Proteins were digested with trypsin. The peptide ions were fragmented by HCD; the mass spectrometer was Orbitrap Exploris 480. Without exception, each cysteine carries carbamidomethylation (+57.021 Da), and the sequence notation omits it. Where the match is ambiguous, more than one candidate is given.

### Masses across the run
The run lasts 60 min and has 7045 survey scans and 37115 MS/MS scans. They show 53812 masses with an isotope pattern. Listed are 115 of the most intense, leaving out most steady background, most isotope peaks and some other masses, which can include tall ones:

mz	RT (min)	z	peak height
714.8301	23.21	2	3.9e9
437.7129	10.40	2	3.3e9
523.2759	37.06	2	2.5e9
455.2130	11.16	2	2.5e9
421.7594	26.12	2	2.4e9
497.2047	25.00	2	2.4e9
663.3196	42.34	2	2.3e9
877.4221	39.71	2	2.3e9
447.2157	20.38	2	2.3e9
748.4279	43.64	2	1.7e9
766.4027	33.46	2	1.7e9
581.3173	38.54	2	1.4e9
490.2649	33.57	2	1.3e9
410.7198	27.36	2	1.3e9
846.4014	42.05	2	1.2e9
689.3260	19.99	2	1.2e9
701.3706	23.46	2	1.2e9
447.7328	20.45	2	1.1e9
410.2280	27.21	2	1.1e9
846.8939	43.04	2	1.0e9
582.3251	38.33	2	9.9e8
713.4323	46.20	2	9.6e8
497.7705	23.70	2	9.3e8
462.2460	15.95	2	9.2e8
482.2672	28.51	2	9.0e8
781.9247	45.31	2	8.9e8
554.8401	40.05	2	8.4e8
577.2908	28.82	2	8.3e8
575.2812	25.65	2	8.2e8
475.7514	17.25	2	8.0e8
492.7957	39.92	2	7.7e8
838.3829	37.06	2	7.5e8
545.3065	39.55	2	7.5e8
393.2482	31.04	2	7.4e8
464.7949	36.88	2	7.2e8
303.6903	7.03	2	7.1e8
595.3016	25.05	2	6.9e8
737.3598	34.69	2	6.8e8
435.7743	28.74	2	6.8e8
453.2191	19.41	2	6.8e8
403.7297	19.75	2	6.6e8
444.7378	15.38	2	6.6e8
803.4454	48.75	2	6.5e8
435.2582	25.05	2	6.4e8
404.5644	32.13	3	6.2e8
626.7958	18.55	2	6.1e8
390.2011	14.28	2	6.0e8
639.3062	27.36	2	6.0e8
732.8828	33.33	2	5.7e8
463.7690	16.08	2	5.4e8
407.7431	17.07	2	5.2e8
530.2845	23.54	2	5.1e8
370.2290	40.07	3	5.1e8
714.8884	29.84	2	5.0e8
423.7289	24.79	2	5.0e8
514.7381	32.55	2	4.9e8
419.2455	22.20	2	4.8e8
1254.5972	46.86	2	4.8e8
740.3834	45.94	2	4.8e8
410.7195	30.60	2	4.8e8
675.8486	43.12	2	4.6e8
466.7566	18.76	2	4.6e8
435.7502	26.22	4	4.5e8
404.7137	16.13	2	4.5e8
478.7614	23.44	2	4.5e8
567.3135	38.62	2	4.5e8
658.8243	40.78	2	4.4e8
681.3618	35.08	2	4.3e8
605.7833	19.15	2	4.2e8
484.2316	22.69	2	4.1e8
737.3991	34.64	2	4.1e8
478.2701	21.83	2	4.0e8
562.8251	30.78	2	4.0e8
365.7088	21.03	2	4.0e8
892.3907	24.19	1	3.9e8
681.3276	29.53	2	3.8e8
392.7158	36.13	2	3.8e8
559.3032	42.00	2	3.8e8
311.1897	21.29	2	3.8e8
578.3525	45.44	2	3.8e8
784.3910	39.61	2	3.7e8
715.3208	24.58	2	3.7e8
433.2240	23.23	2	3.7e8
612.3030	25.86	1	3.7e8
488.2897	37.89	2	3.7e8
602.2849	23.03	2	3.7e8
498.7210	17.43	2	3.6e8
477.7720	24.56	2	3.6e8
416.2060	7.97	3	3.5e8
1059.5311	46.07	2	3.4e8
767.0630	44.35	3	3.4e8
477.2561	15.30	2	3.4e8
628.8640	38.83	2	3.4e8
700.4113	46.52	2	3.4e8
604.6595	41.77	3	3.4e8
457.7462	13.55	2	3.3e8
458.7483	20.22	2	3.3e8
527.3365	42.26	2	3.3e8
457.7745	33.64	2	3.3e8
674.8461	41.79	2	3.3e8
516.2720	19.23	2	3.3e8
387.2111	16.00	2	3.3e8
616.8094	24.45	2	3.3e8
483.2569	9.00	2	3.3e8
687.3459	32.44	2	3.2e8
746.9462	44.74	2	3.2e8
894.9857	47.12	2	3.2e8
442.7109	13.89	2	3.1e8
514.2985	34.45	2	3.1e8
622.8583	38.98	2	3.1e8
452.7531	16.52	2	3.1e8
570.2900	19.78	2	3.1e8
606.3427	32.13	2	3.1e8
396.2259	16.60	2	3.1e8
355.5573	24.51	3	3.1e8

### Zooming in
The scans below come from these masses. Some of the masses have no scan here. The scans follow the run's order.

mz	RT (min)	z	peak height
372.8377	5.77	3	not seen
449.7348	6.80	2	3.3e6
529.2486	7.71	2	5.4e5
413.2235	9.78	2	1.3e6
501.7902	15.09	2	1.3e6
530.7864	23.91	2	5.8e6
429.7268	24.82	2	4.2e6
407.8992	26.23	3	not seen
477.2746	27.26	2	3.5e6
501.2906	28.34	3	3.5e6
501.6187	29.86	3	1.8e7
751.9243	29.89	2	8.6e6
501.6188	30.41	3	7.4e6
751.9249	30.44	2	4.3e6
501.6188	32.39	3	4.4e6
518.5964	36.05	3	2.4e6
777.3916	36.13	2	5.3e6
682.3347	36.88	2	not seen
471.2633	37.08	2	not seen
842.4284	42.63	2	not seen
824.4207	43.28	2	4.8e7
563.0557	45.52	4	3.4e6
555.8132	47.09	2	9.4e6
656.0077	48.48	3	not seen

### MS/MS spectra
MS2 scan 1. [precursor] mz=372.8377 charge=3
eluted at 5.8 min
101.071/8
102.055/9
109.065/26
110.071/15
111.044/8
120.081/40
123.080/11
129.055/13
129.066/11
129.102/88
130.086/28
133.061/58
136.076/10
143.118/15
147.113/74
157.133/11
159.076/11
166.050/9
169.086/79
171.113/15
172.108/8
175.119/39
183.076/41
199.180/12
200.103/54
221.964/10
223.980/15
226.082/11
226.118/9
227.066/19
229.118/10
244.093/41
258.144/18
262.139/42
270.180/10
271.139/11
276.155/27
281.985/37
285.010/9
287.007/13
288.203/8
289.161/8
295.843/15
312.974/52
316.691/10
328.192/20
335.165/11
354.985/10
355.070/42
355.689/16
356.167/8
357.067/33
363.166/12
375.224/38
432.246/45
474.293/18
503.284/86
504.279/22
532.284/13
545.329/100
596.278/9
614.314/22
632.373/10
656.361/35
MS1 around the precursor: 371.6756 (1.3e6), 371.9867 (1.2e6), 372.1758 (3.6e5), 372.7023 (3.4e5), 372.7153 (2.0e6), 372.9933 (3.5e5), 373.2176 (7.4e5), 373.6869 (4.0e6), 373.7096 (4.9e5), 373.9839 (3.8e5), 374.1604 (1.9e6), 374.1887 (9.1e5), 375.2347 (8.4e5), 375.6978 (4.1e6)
Proposed sequence: unassigned

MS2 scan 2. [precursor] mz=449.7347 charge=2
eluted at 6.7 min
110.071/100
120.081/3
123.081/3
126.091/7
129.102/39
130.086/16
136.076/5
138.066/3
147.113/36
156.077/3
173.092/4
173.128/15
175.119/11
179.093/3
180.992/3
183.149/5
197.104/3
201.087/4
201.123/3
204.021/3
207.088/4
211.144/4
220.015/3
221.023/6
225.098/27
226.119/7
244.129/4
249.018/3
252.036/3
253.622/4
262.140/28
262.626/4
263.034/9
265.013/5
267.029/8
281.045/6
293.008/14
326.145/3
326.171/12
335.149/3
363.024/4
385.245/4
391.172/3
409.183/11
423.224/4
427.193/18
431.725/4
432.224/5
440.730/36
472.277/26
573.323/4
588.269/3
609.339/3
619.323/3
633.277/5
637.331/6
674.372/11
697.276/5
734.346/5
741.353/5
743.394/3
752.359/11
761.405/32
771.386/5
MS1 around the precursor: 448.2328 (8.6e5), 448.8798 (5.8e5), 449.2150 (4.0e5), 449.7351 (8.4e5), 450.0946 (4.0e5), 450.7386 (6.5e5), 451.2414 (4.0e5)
Proposed sequence: HSTTPLDK [very high]
Fragment assignments:
147.113: y1 +K
262.140: y2 +D
472.277: y4 +PL
573.323: y5 +T
674.372: y6 +T
761.405: y7 +S
225.098: b2 +HS
326.145: b3 +T
427.193: b4 +T
262.626: b5 2+ +P
637.331: b6 +L
752.359: b7 +D
129.102: y1-H2O
130.086: y1-NH3
244.129: y2-H2O
743.394: y7-H2O
207.088: b2-H2O
409.183: b4-H2O
253.622: b5-H2O 2+
619.323: b6-H2O
734.346: b7-H2O
197.104: a2
609.339: a6
440.730: precursor-H2O 2+
183.149: internal PL-CO
211.144: internal PL
326.171: internal PLD
110.071: Imm-H

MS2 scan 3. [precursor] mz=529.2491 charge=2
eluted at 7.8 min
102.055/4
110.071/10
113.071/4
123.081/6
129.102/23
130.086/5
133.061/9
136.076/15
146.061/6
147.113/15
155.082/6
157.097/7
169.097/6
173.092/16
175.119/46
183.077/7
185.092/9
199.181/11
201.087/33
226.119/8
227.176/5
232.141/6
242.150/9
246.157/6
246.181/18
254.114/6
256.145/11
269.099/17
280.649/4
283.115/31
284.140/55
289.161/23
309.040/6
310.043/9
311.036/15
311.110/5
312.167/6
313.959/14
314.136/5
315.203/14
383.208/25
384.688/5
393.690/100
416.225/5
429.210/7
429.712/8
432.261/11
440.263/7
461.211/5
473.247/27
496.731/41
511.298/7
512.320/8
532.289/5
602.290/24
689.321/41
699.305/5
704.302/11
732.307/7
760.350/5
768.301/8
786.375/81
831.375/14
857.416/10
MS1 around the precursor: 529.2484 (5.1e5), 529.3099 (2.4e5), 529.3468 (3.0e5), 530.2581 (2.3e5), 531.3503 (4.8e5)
Proposed sequence: EAAPSEGGSPR [very high]
Fragment assignments:
175.119: y1 +R
416.225: y4 +GSP
473.247: y5 +G
602.290: y6 +E
689.321: y7 +S
786.375: y8 +P
393.690: y8 2+
857.416: y9 +A
429.210: y9 2+
201.087: b2 +EA
384.688: y8-H2O 2+
183.077: b2-H2O
254.114: b3-H2O
102.055: a1
173.092: a2
157.097: internal PS-CO
169.097: internal AP
185.092: internal PS
314.136: internal PSE

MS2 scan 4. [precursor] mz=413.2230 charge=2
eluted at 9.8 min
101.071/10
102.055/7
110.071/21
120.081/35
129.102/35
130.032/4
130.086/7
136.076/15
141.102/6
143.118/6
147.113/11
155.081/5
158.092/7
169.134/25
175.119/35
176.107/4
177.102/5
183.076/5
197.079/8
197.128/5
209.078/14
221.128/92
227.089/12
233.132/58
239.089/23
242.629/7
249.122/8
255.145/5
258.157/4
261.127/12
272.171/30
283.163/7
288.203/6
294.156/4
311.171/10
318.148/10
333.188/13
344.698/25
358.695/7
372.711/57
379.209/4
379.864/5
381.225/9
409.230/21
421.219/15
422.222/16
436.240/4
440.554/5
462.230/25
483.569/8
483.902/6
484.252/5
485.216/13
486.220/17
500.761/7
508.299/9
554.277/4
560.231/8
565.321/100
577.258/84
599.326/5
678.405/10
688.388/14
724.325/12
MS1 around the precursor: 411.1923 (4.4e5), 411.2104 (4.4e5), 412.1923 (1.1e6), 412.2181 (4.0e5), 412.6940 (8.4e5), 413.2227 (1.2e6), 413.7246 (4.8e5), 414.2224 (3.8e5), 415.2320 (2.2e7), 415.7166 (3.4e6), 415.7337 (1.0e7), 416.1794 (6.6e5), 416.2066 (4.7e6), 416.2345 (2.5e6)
Proposed sequence: M[+15.9949]IGVHPR [very high]
Fragment assignments:
175.119: y1 +R
272.171: y2 +P
409.230: y3 +H
508.299: y4 +V
565.321: y5 +G
283.163: y5 2+
678.405: y6 +I
261.127: b2 +M[+15.9949]I
318.148: b3 +G
554.277: b5 +VH
158.092: y1-NH3
255.145: y2-NH3
197.128: b2-CH4SO
233.132: a2
381.225: precursor-CH4SO 2+
294.156: internal GVH
110.071: Imm-H

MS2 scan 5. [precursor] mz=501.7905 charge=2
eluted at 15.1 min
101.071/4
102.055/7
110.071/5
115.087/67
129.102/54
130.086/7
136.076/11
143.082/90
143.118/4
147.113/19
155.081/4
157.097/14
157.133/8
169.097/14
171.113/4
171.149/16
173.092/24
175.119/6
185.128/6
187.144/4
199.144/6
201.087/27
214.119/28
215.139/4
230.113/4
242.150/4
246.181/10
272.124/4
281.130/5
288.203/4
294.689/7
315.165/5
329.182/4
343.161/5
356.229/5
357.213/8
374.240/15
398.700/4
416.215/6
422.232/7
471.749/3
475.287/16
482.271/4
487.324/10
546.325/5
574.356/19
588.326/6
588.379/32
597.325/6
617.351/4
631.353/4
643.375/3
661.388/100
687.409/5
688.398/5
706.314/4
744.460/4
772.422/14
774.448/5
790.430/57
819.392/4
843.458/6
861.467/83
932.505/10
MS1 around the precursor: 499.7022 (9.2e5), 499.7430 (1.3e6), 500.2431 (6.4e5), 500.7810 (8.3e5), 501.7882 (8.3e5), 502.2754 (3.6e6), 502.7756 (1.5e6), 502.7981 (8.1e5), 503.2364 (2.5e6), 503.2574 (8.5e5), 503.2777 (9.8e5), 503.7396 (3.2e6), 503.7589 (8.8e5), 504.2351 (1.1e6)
Proposed sequence: no reliable match
Part of the spectrum fits: AAAESSIQVK (2+), giving b2 143.082, y1 147.113, b3 214.119, y2 246.181, b4 343.161, y3 374.240, y4 487.324, y5 574.356, y6 661.388, y7 790.430, y8 861.467, y9 932.505

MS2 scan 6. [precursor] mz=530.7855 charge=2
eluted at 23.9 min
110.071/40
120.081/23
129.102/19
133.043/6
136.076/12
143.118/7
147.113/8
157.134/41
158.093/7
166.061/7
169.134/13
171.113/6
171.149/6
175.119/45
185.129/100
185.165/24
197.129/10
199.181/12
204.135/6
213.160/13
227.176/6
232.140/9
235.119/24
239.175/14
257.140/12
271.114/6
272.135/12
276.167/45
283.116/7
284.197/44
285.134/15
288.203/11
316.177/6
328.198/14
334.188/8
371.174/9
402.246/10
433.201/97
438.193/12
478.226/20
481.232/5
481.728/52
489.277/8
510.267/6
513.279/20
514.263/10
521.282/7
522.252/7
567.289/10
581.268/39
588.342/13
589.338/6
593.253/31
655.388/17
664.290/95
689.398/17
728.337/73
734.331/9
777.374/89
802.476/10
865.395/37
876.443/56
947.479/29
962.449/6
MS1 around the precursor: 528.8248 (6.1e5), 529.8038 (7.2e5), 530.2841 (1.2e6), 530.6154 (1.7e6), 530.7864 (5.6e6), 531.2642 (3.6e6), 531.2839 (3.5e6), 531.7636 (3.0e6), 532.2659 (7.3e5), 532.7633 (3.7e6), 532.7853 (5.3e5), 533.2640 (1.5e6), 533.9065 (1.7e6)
Proposed sequence: IAVLADSDTR [very high]
Fragment assignments:
175.119: y1 +R
276.167: y2 +T
478.226: y4 +SD
593.253: y5 +D
664.290: y6 +A
777.374: y7 +L
876.443: y8 +V
947.479: y9 +A
185.129: b2 +IA
284.197: b3 +V
158.093: y1-NH3
157.134: a2
143.118: internal AV-CO
171.113: internal AV
185.165: internal VL-CO
213.160: internal VL

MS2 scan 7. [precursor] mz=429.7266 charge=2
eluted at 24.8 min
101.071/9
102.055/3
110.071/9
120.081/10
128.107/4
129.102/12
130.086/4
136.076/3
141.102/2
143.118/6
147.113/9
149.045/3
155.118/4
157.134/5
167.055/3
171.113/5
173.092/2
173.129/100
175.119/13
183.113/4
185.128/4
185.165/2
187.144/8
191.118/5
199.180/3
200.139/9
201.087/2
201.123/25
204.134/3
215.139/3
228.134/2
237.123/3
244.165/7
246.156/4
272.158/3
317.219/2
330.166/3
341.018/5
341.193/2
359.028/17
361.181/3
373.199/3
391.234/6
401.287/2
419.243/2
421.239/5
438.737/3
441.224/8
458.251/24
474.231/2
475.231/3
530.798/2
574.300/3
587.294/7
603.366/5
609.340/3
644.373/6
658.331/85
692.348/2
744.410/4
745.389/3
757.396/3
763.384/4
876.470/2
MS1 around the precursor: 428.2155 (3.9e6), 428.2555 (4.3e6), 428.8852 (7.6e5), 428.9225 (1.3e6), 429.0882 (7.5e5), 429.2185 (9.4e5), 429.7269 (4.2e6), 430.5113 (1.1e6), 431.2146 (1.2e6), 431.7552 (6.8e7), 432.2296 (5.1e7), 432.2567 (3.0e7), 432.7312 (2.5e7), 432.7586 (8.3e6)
Proposed sequence: TVAEPWR [very high]
Fragment assignments:
175.119: y1 +R
458.251: y3 +PW
587.294: y4 +E
658.331: y5 +A
757.396: y6 +V
201.123: b2 +TV
272.158: b3 +A
441.224: y3-NH3
183.113: b2-H2O
173.129: a2
244.165: a3
143.118: internal VA-CO
171.113: internal VA
173.092: internal AE-CO
201.087: internal AE
102.055: Imm-E
Likely also present: NIAIIAHVDHGK (3+), giving y1 147.113, y2 204.134, b2 228.134, y3 341.193, y6 692.348, y7 763.384, y8 876.470

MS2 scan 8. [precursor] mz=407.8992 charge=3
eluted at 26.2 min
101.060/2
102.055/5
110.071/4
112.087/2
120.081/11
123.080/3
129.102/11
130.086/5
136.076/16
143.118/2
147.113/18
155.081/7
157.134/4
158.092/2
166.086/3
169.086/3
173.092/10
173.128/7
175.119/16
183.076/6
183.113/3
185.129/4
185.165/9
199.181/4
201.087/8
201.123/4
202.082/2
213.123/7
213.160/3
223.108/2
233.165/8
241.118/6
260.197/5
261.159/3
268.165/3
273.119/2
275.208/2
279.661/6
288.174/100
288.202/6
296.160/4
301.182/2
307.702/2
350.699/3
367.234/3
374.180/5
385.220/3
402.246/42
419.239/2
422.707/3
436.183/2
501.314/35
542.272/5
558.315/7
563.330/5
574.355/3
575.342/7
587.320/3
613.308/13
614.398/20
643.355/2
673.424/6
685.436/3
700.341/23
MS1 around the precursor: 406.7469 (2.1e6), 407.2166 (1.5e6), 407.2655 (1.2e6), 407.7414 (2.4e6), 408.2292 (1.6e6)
Proposed sequence: YSNAIVEAVKK [moderate]
Fragment assignments:
147.113: y1 +K
275.208: y2 +K
574.355: y5 +EAV
673.424: y6 +V
436.183: b4
129.102: y1-H2O
130.086: y1-NH3
223.108: a2
102.055: Imm-E
136.076: Imm-Y

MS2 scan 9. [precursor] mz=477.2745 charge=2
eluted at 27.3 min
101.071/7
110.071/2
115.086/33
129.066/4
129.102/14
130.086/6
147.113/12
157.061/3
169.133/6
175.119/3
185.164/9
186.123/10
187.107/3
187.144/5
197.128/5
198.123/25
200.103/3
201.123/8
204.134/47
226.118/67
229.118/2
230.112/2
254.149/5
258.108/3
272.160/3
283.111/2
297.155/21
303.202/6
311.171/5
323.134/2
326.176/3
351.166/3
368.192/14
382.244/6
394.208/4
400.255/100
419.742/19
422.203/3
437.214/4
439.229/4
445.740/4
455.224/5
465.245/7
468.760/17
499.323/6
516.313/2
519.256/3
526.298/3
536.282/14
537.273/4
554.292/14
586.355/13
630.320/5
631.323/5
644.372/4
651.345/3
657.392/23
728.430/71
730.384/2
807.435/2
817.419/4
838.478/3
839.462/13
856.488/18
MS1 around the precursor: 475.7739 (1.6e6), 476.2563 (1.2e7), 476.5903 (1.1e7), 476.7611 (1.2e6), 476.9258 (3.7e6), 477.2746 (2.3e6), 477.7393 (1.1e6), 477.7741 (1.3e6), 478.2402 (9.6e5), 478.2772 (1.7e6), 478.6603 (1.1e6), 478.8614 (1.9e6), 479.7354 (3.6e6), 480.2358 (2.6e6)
Proposed sequence: PQAASVPVGK [very high]
Fragment assignments:
147.113: y1 +K
204.134: y2 +G
303.202: y3 +V
400.255: y4 +P
499.323: y5 +V
586.355: y6 +S
657.392: y7 +A
728.430: y8 +A
856.488: y9 +Q
226.118: b2 +PQ
297.155: b3 +A
368.192: b4 +A
455.224: b5 +S
554.292: b6 +V
651.345: b7 +P
807.435: b9 +VG
129.102: y1-H2O
130.086: y1-NH3
186.123: y2-H2O
187.107: y2-NH3
382.244: y4-H2O
838.478: y9-H2O
839.462: y9-NH3
419.742: y9-H2O 2+
351.166: b4-NH3
437.214: b5-H2O
536.282: b6-H2O
198.123: a2
526.298: a6
468.760: precursor-NH3 2+
169.133: internal VP-CO
197.128: internal VP
200.103: internal QA
230.112: internal AAS
254.149: internal PVG
101.071: Imm-Q

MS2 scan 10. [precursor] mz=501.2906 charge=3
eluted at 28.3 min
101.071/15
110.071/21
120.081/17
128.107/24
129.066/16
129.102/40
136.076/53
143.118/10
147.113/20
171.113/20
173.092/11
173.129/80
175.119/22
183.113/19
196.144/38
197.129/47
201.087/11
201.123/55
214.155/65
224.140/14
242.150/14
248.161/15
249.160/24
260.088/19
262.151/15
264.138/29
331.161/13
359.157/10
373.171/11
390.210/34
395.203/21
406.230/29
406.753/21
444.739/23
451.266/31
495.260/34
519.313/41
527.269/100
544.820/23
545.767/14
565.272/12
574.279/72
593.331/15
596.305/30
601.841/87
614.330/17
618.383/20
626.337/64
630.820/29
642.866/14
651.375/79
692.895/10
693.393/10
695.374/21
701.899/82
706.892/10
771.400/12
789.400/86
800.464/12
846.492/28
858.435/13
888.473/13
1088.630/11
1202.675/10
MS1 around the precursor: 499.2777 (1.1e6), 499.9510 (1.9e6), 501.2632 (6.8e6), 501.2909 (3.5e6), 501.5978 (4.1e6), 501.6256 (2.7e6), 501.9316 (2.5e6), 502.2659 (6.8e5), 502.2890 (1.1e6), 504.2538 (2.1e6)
Proposed sequence: VTVNGGKDIVLGTTK [very high]
Fragment assignments:
147.113: y1 +K
248.161: y2 +T
406.230: y4 +GT
519.313: y5 +L
618.383: y6 +V
846.492: y8 +DI
1088.630: y11 +GGK
544.820: y11 2+
1202.675: y12 +N
601.841: y12 2+
651.375: y13 2+ +V
701.899: y14 2+ +T
201.123: b2 +VT
771.400: b8
129.102: y1-H2O
593.331: y12-NH3 2+
642.866: y13-NH3 2+
692.895: y14-H2O 2+
183.113: b2-H2O
173.129: a2
693.393: y14-H2O 2+ isotope
Likely also present: QILGSDVYVHQSR (3+), giving y1 175.119, b2 242.150, y2 262.151, y3 390.210, y4 527.269, y5 626.337, y6 789.400, y7 888.473

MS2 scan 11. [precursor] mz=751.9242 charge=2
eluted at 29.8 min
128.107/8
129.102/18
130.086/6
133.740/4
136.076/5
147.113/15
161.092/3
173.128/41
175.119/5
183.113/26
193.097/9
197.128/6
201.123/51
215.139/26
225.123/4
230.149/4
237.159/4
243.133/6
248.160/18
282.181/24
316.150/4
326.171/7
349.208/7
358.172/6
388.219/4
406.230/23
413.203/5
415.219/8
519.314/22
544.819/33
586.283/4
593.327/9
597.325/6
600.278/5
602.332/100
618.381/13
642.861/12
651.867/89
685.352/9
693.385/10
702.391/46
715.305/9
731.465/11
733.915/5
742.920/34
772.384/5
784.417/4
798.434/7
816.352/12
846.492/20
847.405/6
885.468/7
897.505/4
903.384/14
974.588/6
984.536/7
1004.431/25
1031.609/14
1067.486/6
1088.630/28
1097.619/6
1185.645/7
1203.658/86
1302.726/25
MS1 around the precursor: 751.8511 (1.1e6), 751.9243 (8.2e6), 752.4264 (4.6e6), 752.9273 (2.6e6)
Against scan 10, this peptide measures about 0.98 Da heavier. Recurring here: scan 10's y1, y2, y4, y5, y6, y8, y11 and y11 2+. Shifted by that mass, divided by the ion's charge: scan 10's b8 to 772.384, y12 to 1203.658, y12 2+ to 602.332, y13 2+ to 651.867, y14 2+ to 702.391.
Proposed sequence: VTVN[+0.9840]GGKDIVLGTTK [very high]
Fragment assignments:
147.113: y1 +K
248.160: y2 +T
349.208: y3 +T
406.230: y4 +G
519.314: y5 +L
618.381: y6 +V
731.465: y7 +I
846.492: y8 +D
974.588: y9 +K
1031.609: y10 +G
1088.630: y11 +G
544.819: y11 2+
1203.658: y12 +N[+0.9840]
602.332: y12 2+
1302.726: y13 +V
651.867: y13 2+
702.391: y14 2+ +T
201.123: b2 +VT
415.219: b4 +VN[+0.9840]
772.384: b8
885.468: b9 +I
984.536: b10 +V
1097.619: b11 +L
129.102: y1-H2O
130.086: y1-NH3
230.149: y2-H2O
388.219: y4-H2O
1185.645: y12-H2O
593.327: y12-H2O 2+
642.861: y13-H2O 2+
693.385: y14-H2O 2+
183.113: b2-H2O
282.181: b3-H2O
173.128: a2
742.920: precursor-H2O 2+
316.150: internal TVN[+0.9840]
358.172: internal N[+0.9840]GGK

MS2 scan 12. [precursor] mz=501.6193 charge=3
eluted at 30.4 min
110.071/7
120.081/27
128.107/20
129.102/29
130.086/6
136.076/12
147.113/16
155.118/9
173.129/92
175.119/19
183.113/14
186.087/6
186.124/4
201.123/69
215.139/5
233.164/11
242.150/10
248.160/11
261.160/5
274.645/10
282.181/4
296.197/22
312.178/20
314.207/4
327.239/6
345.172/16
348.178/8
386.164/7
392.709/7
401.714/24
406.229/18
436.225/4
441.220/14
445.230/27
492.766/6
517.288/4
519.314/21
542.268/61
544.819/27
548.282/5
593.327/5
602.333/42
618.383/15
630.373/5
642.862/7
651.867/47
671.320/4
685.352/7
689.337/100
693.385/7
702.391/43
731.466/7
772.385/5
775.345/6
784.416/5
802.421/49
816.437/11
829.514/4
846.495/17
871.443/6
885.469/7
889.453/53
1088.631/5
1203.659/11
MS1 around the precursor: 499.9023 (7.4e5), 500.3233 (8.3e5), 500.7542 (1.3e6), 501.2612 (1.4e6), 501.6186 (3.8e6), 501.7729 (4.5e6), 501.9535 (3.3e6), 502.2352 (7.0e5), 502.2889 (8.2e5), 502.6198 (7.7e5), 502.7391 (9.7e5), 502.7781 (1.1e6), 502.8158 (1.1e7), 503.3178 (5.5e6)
Same neutral mass as scan 11, at another charge. The peaks in common include scan 11's y7, y8, y11, y11 2+, y12, y12 2+, y13 2+ and y14 2+.
Proposed sequence: VTVN[+0.9840]GGKDIVLGTTK [very high]
Fragment assignments:
147.113: y1 +K
248.160: y2 +T
406.229: y4 +GT
519.314: y5 +L
618.383: y6 +V
731.466: y7 +I
846.495: y8 +D
1088.631: y11 +GGK
544.819: y11 2+
1203.659: y12 +N[+0.9840]
602.333: y12 2+
651.867: y13 2+ +V
702.391: y14 2+ +T
201.123: b2 +VT
772.385: b8
885.469: b9 +I
129.102: y1-H2O
130.086: y1-NH3
593.327: y12-H2O 2+
642.862: y13-H2O 2+
693.385: y14-H2O 2+
183.113: b2-H2O
282.181: b3-H2O
173.129: a2
186.124: internal GK

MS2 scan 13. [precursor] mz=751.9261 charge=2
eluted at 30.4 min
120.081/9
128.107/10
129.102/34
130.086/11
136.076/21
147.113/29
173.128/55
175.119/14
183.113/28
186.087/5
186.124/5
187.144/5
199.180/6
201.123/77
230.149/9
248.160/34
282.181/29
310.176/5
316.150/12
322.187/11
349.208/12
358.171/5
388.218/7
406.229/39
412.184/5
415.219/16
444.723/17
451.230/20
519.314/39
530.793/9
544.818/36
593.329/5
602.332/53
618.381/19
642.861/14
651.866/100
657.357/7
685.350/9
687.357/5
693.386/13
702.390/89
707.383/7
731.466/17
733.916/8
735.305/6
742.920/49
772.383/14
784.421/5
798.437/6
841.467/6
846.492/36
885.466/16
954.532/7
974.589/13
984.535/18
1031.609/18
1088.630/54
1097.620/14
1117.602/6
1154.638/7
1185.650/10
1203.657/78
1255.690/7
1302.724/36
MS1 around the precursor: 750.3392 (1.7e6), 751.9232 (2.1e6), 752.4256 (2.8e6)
The same neutral mass as scan 12, in a different charge state and at about the same time. The peaks in common include that scan's y7, y8, y11, y11 2+, y12, y12 2+, y13 2+ and y14 2+.
Proposed sequence: VTVN[+0.9840]GGKDIVLGTTK [very high]
Fragment assignments:
147.113: y1 +K
248.160: y2 +T
349.208: y3 +T
406.229: y4 +G
519.314: y5 +L
618.381: y6 +V
731.466: y7 +I
846.492: y8 +D
974.589: y9 +K
1031.609: y10 +G
1088.630: y11 +G
544.818: y11 2+
1203.657: y12 +N[+0.9840]
602.332: y12 2+
1302.724: y13 +V
651.866: y13 2+
702.390: y14 2+ +T
201.123: b2 +VT
415.219: b4 +VN[+0.9840]
657.357: b7 +GGK
772.383: b8 +D
885.466: b9 +I
984.535: b10 +V
1097.620: b11 +L
1154.638: b12 +G
1255.690: b13 +T
129.102: y1-H2O
130.086: y1-NH3
230.149: y2-H2O
388.218: y4-H2O
1185.650: y12-H2O
593.329: y12-H2O 2+
642.861: y13-H2O 2+
693.386: y14-H2O 2+
183.113: b2-H2O
282.181: b3-H2O
173.128: a2
742.920: precursor-H2O 2+
186.124: internal GK
316.150: internal TVN[+0.9840]
358.171: internal N[+0.9840]GGK

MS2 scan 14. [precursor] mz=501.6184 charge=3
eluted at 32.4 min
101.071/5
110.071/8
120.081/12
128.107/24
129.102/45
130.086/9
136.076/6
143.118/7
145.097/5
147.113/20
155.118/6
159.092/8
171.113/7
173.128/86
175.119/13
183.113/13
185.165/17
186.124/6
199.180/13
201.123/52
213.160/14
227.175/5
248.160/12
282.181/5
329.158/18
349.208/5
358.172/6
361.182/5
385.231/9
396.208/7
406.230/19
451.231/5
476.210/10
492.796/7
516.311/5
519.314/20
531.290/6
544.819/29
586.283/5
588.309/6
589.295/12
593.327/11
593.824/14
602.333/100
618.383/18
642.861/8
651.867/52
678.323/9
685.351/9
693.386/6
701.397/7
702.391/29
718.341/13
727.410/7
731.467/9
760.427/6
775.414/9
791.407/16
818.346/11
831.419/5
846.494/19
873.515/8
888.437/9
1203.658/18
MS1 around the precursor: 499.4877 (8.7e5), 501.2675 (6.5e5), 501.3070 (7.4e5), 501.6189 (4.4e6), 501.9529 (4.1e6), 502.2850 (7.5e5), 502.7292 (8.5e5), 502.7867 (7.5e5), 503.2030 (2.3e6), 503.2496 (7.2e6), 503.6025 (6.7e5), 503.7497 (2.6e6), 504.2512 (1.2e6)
The same neutral mass as scan 11, at another charge, but 3 min later. Recurring here: that scan's y6, y7, y8, y11 2+, y12, y12 2+, y13 2+ and y14 2+.
Proposed sequence: VTVN[+0.9840]GGKDIVLGTTK [very high]
Fragment assignments:
147.113: y1 +K
248.160: y2 +T
349.208: y3 +T
406.230: y4 +G
519.314: y5 +L
618.383: y6 +V
731.467: y7 +I
846.494: y8 +D
516.311: y10 2+ +GK
544.819: y11 2+ +G
1203.658: y12 +N[+0.9840]
602.333: y12 2+
651.867: y13 2+ +V
702.391: y14 2+ +T
201.123: b2 +VT
129.102: y1-H2O
130.086: y1-NH3
593.327: y12-H2O 2+
593.824: y12-NH3 2+
642.861: y13-H2O 2+
693.386: y14-H2O 2+
183.113: b2-H2O
282.181: b3-H2O
173.128: a2
143.118: internal LG-CO
171.113: internal LG
185.165: internal IV-CO
186.124: internal GK
213.160: internal IV
358.172: internal N[+0.9840]GGK

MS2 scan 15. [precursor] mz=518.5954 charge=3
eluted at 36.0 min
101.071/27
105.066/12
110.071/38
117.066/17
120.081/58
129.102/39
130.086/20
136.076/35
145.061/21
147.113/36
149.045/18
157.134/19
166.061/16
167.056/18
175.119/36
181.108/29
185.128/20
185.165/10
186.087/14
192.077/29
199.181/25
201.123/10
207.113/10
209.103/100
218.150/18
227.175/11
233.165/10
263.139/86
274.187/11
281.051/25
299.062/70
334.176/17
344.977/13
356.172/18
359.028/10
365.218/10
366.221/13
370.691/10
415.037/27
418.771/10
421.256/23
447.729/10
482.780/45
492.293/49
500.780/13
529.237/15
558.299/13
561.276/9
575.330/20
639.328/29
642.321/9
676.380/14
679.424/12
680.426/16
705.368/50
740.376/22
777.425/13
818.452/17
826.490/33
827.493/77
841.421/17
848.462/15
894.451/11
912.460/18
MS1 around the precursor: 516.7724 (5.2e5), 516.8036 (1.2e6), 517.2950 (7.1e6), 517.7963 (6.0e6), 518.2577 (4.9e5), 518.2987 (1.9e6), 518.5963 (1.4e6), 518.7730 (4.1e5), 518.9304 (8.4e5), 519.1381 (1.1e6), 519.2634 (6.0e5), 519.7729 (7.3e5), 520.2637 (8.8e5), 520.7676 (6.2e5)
Proposed sequence: GSGQQAIATTM[+15.9949]AFVR [very high]
Fragment assignments:
175.119: y1 +R
274.187: y2 +V
421.256: y3 +F
492.293: y4 +A
639.328: y5 +M[+15.9949]
740.376: y6 +T
370.691: y6 2+
841.421: y7 +T
912.460: y8 +A
705.368: y13 2+
145.061: b2 +GS
529.237: b6
642.321: b7 +I
575.330: y5-CH4SO
676.380: y6-CH4SO
777.425: y7-CH4SO
848.462: y8-CH4SO
894.451: y8-H2O
447.729: y8-H2O 2+
117.066: a2
101.071: Imm-Q
120.081: Imm-F

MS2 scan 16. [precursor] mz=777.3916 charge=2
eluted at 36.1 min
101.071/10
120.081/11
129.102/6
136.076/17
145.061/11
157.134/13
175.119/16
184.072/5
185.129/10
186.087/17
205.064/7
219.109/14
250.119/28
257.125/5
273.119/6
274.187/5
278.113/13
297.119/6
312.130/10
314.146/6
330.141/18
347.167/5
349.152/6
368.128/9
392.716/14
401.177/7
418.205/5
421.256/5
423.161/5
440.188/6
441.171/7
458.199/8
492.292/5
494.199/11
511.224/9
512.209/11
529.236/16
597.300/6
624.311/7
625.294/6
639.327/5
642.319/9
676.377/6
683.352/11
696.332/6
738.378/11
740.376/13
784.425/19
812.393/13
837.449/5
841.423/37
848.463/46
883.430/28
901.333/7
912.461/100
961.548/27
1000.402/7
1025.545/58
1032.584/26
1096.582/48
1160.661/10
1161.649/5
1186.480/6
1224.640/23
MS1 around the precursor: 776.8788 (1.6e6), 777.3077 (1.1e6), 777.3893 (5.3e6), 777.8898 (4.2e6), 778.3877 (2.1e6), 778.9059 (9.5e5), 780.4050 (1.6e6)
The same neutral mass as scan 15, at another charge and at about the same time. Shared peaks include that scan's y1, y2, y3, y4, y5, y6, y7 and y8.
Proposed sequence: GSGQQAIATTM[+15.9949]AFVR [very high]
Fragment assignments:
175.119: y1 +R
274.187: y2 +V
421.256: y3 +F
492.292: y4 +A
639.327: y5 +M[+15.9949]
740.376: y6 +T
841.423: y7 +T
912.461: y8 +A
1025.545: y9 +I
1096.582: y10 +A
1224.640: y11 +Q
145.061: b2 +GS
330.141: b4 +GQ
458.199: b5 +Q
529.236: b6 +A
642.319: b7 +I
676.377: y6-CH4SO
848.463: y8-CH4SO
961.548: y9-CH4SO
1032.584: y10-CH4SO
184.072: b3-H2O
312.130: b4-H2O
440.188: b5-H2O
441.171: b5-NH3
511.224: b6-H2O
512.209: b6-NH3
624.311: b7-H2O
625.294: b7-NH3
696.332: b8-NH3
157.134: internal AI-CO
185.129: internal AI
186.087: internal GQ
257.125: internal QQ
273.119: internal SGQ
314.146: internal GQQ
401.177: internal SGQQ
101.071: Imm-Q
120.081: Imm-F

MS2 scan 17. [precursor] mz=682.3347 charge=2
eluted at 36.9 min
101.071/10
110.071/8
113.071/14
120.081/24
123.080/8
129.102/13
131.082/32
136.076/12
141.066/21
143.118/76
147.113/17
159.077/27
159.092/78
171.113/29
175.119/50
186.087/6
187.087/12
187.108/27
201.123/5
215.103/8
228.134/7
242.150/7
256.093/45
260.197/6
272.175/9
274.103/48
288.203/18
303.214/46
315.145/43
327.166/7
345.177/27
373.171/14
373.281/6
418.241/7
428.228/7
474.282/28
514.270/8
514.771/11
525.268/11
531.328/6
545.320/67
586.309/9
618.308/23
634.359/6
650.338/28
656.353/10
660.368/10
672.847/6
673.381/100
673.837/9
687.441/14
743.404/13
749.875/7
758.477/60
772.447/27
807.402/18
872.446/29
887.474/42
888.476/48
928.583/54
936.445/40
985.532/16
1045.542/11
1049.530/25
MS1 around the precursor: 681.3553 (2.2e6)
Proposed sequence: GAWLEM[+15.9949]EIDKR [very high]
Fragment assignments:
175.119: y1 +R
303.214: y2 +K
418.241: y3 +D
531.328: y4 +I
660.368: y5 +E
807.402: y6 +M[+15.9949]
936.445: y7 +E
1049.530: y8 +L
525.268: y8 2+
618.308: y9 2+ +W
315.145: b3 +GAW
428.228: b4 +L
743.404: y6-CH4SO
872.446: y7-CH4SO
985.532: y8-CH4SO
586.309: y9-CH4SO 2+
101.071: a2
650.338: precursor-CH4SO 2+
159.092: Imm-W

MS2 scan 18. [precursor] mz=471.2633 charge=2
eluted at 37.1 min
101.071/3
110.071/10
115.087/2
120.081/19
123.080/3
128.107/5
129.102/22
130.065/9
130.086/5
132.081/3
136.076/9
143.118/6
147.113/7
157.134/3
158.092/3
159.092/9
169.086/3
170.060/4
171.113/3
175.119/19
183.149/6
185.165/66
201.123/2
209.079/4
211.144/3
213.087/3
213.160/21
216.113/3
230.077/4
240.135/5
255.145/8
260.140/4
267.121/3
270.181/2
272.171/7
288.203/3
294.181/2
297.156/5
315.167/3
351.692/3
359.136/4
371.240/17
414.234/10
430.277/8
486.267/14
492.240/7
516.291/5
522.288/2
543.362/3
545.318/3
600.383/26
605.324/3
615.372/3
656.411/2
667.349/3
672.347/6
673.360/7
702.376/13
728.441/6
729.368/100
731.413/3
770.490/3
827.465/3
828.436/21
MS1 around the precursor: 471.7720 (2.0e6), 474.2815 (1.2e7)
Proposed sequence: IVGWDVPR [very high]
Fragment assignments:
175.119: y1 +R
272.171: y2 +P
371.240: y3 +V
486.267: y4 +D
672.347: y5 +W
729.368: y6 +G
828.436: y7 +V
213.160: b2 +IV
270.181: b3 +G
158.092: y1-NH3
255.145: y2-NH3
185.165: a2
359.136: internal GWD
159.092: Imm-W

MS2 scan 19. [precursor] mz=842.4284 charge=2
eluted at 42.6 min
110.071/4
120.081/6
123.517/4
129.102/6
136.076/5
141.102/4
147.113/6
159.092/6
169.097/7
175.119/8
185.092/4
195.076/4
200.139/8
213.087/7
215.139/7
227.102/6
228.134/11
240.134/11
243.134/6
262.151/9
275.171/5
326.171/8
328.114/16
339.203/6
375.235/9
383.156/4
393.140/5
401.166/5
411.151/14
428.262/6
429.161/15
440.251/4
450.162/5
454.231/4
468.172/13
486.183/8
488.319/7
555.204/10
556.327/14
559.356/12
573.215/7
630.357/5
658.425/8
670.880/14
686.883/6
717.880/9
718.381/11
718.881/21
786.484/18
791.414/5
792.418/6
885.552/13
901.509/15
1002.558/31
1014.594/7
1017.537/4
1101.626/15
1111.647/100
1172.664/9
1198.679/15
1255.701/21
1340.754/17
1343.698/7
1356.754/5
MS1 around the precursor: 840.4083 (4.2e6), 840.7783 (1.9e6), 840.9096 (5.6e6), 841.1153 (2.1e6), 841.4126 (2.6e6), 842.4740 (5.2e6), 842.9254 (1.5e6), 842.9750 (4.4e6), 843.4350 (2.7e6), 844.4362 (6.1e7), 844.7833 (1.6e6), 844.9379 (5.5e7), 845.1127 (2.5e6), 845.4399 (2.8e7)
Proposed sequence: [+26.0157]-EGDTGSPEVQVALLSR [high]
Fragment assignments:
175.119: y1 +R
262.151: y2 +S
375.235: y3 +L
488.319: y4 +L
559.356: y5 +A
658.425: y6 +V
786.484: y7 +Q
885.552: y8 +V
1014.594: y9 +E
1111.647: y10 +P
556.327: y10 2+
1198.679: y11 +S
1255.701: y12 +G
1356.754: y13 +T
213.087: b2 +[+26.0157]-EG
328.114: b3 +D
429.161: b4 +T
486.183: b5 +G
573.215: b6 +S
195.076: b2-H2O
411.151: b4-H2O
468.172: b5-H2O
555.204: b6-H2O
185.092: a2
401.166: a4
200.139: internal VQ-CO
227.102: internal PE
228.134: internal VQ
326.171: internal PEV
454.231: internal PEVQ

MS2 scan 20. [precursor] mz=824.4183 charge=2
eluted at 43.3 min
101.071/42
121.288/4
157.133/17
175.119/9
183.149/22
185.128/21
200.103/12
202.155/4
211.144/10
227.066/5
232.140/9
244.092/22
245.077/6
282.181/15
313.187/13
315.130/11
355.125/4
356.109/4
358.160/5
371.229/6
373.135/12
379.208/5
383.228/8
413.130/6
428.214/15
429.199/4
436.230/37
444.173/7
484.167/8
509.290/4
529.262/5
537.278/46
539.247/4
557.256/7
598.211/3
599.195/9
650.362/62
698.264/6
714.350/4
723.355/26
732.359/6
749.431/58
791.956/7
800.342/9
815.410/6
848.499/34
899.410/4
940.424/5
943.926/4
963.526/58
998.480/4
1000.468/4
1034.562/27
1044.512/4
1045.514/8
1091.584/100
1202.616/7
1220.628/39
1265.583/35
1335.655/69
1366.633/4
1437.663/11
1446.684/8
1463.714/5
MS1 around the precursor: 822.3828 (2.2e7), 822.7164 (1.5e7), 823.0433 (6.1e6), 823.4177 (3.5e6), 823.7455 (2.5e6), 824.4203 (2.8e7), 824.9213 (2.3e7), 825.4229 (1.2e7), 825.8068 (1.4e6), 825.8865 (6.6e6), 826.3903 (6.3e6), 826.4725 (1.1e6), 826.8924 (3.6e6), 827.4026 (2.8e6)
Proposed sequence: LAQDEGADVVLTGFGR [very high]
Fragment assignments:
175.119: y1 +R
232.140: y2 +G
379.208: y3 +F
436.230: y4 +G
537.278: y5 +T
650.362: y6 +L
749.431: y7 +V
848.499: y8 +V
963.526: y9 +D
1034.562: y10 +A
1091.584: y11 +G
1220.628: y12 +E
1335.655: y13 +D
1463.714: y14 +Q
732.359: y14 2+
185.128: b2 +LA
313.187: b3 +Q
428.214: b4 +D
557.256: b5 +E
800.342: b8 +GAD
899.410: b9 +V
998.480: b10 +V
1202.616: y12-H2O
1446.684: y14-NH3
723.355: y14-H2O 2+
539.247: b5-H2O
157.133: a2
529.262: a5
815.410: precursor-H2O 2+
200.103: internal AQ
227.066: internal DE-H2O
244.092: internal QD
245.077: internal DE
315.130: internal AQD
355.125: internal QDE-H2O
371.229: internal VLTG
373.135: internal QDE
444.173: internal AQDE
101.071: Imm-Q

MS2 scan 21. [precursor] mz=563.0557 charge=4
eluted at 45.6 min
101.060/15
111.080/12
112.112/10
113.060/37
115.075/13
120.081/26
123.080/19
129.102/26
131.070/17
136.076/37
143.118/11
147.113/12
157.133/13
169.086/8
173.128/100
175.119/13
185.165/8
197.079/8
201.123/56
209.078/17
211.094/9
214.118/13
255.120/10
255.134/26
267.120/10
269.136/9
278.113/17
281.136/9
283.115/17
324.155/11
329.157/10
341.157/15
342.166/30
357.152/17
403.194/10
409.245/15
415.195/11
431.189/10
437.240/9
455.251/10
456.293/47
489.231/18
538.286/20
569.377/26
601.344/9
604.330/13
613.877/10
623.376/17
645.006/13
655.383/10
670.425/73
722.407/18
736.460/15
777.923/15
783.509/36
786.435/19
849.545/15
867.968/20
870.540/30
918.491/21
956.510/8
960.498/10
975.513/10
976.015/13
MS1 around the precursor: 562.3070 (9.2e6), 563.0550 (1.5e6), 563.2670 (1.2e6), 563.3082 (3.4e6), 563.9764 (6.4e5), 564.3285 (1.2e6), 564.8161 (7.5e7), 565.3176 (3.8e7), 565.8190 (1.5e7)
Proposed sequence: SLVNTYQEILKNELAEKEK [very high]
Fragment assignments:
147.113: y1 +K
604.330: y5
960.498: y8 +NEL
601.344: y10 2+ +LK
722.407: y12 2+ +EI
786.435: y13 2+ +Q
867.968: y14 2+ +Y
918.491: y15 2+ +T
975.513: y16 2+ +N
201.123: b2 +SL
129.102: y1-H2O
777.923: y13-NH3 2+
173.128: a2
136.076: Imm-Y
976.015: y16 2+ isotope

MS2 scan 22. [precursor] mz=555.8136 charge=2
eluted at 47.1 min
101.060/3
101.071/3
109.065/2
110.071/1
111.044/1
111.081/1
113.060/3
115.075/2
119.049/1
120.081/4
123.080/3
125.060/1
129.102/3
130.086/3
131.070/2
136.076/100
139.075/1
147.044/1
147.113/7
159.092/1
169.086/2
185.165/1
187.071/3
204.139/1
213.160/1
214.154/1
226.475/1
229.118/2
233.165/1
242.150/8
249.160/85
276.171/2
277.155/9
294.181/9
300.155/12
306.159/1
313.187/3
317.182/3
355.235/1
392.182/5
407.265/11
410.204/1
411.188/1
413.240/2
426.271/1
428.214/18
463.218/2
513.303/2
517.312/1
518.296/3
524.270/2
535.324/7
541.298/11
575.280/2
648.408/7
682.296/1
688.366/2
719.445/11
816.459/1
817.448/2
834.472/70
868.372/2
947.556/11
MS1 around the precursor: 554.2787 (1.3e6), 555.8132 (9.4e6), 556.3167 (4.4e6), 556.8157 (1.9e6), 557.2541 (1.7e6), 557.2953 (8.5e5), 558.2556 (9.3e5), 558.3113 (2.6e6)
Proposed sequence: YIDALQIFK [very high]
Fragment assignments:
147.113: y1 +K
294.181: y2 +F
407.265: y3 +I
535.324: y4 +Q
648.408: y5 +L
719.445: y6 +A
834.472: y7 +D
947.556: y8 +I
277.155: b2 +YI
392.182: b3 +D
463.218: b4 +A
817.448: b7 +LQI
129.102: y1-H2O
130.086: y1-NH3
276.171: y2-H2O
517.312: y4-H2O
518.296: y4-NH3
816.459: y7-H2O
249.160: a2
187.071: internal DA
214.154: internal LQ-CO
229.118: internal ID
242.150: internal LQ
300.155: internal IDA
313.187: internal ALQ
355.235: internal LQI
413.240: internal IDAL
426.271: internal ALQI
428.214: internal DALQ
101.071: Imm-Q
120.081: Imm-F
136.076: Imm-Y

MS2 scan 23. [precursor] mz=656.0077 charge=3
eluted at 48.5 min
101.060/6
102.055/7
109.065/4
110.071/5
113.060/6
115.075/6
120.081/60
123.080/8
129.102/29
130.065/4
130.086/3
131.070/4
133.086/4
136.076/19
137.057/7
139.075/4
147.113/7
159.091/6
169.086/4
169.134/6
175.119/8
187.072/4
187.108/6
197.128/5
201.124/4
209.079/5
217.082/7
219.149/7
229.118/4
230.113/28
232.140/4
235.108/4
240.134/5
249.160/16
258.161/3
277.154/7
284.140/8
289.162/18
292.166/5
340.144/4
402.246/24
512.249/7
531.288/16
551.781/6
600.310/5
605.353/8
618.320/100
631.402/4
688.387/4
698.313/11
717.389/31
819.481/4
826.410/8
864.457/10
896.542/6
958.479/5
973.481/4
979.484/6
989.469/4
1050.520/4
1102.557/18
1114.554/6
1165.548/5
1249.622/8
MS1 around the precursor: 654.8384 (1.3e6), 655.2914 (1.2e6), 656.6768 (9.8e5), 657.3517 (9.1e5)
Proposed sequence: IYKPWLDADFVSELGGR [very high]
Fragment assignments:
175.119: y1 +R
232.140: y2 +G
289.162: y3 +G
402.246: y4 +L
531.288: y5 +E
618.320: y6 +S
717.389: y7 +V
864.457: y8 +F
979.484: y9 +D
1050.520: y10 +A
1165.548: y11 +D
277.154: b2 +IY
688.387: b5 +KPW
1102.557: b9
551.781: b9 2+
1249.622: b10 +F
600.310: y6-H2O
249.160: a2
187.072: internal DA
187.108: internal VS
201.124: internal LD-CO
217.082: internal SE
229.118: internal LD
284.140: internal PW
292.166: internal YK
512.249: internal PWLD
698.313: internal PWLDAD
102.055: Imm-E
120.081: Imm-F
136.076: Imm-Y
159.091: Imm-W

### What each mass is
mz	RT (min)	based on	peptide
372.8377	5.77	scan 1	not assigned
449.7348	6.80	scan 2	HSTTPLDK
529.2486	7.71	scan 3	EAAPSEGGSPR
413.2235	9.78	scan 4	M[+15.9949]IGVHPR
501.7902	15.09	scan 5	not assigned
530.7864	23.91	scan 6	IAVLADSDTR
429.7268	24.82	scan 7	TVAEPWR
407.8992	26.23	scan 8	YSNAIVEAVKK (uncertain)
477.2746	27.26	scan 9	PQAASVPVGK
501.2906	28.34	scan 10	VTVNGGKDIVLGTTK
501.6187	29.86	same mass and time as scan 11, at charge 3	VTVN[+0.9840]GGKDIVLGTTK
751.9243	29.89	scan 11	VTVN[+0.9840]GGKDIVLGTTK
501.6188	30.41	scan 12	VTVN[+0.9840]GGKDIVLGTTK
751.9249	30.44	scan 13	VTVN[+0.9840]GGKDIVLGTTK
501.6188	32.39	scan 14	VTVN[+0.9840]GGKDIVLGTTK
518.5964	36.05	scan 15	GSGQQAIATTM[+15.9949]AFVR
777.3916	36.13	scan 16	GSGQQAIATTM[+15.9949]AFVR
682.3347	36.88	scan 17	GAWLEM[+15.9949]EIDKR
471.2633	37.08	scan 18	IVGWDVPR
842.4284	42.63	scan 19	[+26.0157]-EGDTGSPEVQVALLSR
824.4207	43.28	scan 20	LAQDEGADVVLTGFGR
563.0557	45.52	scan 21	SLVNTYQEILKNELAEKEK
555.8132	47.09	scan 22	YIDALQIFK
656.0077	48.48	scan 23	IYKPWLDADFVSELGGR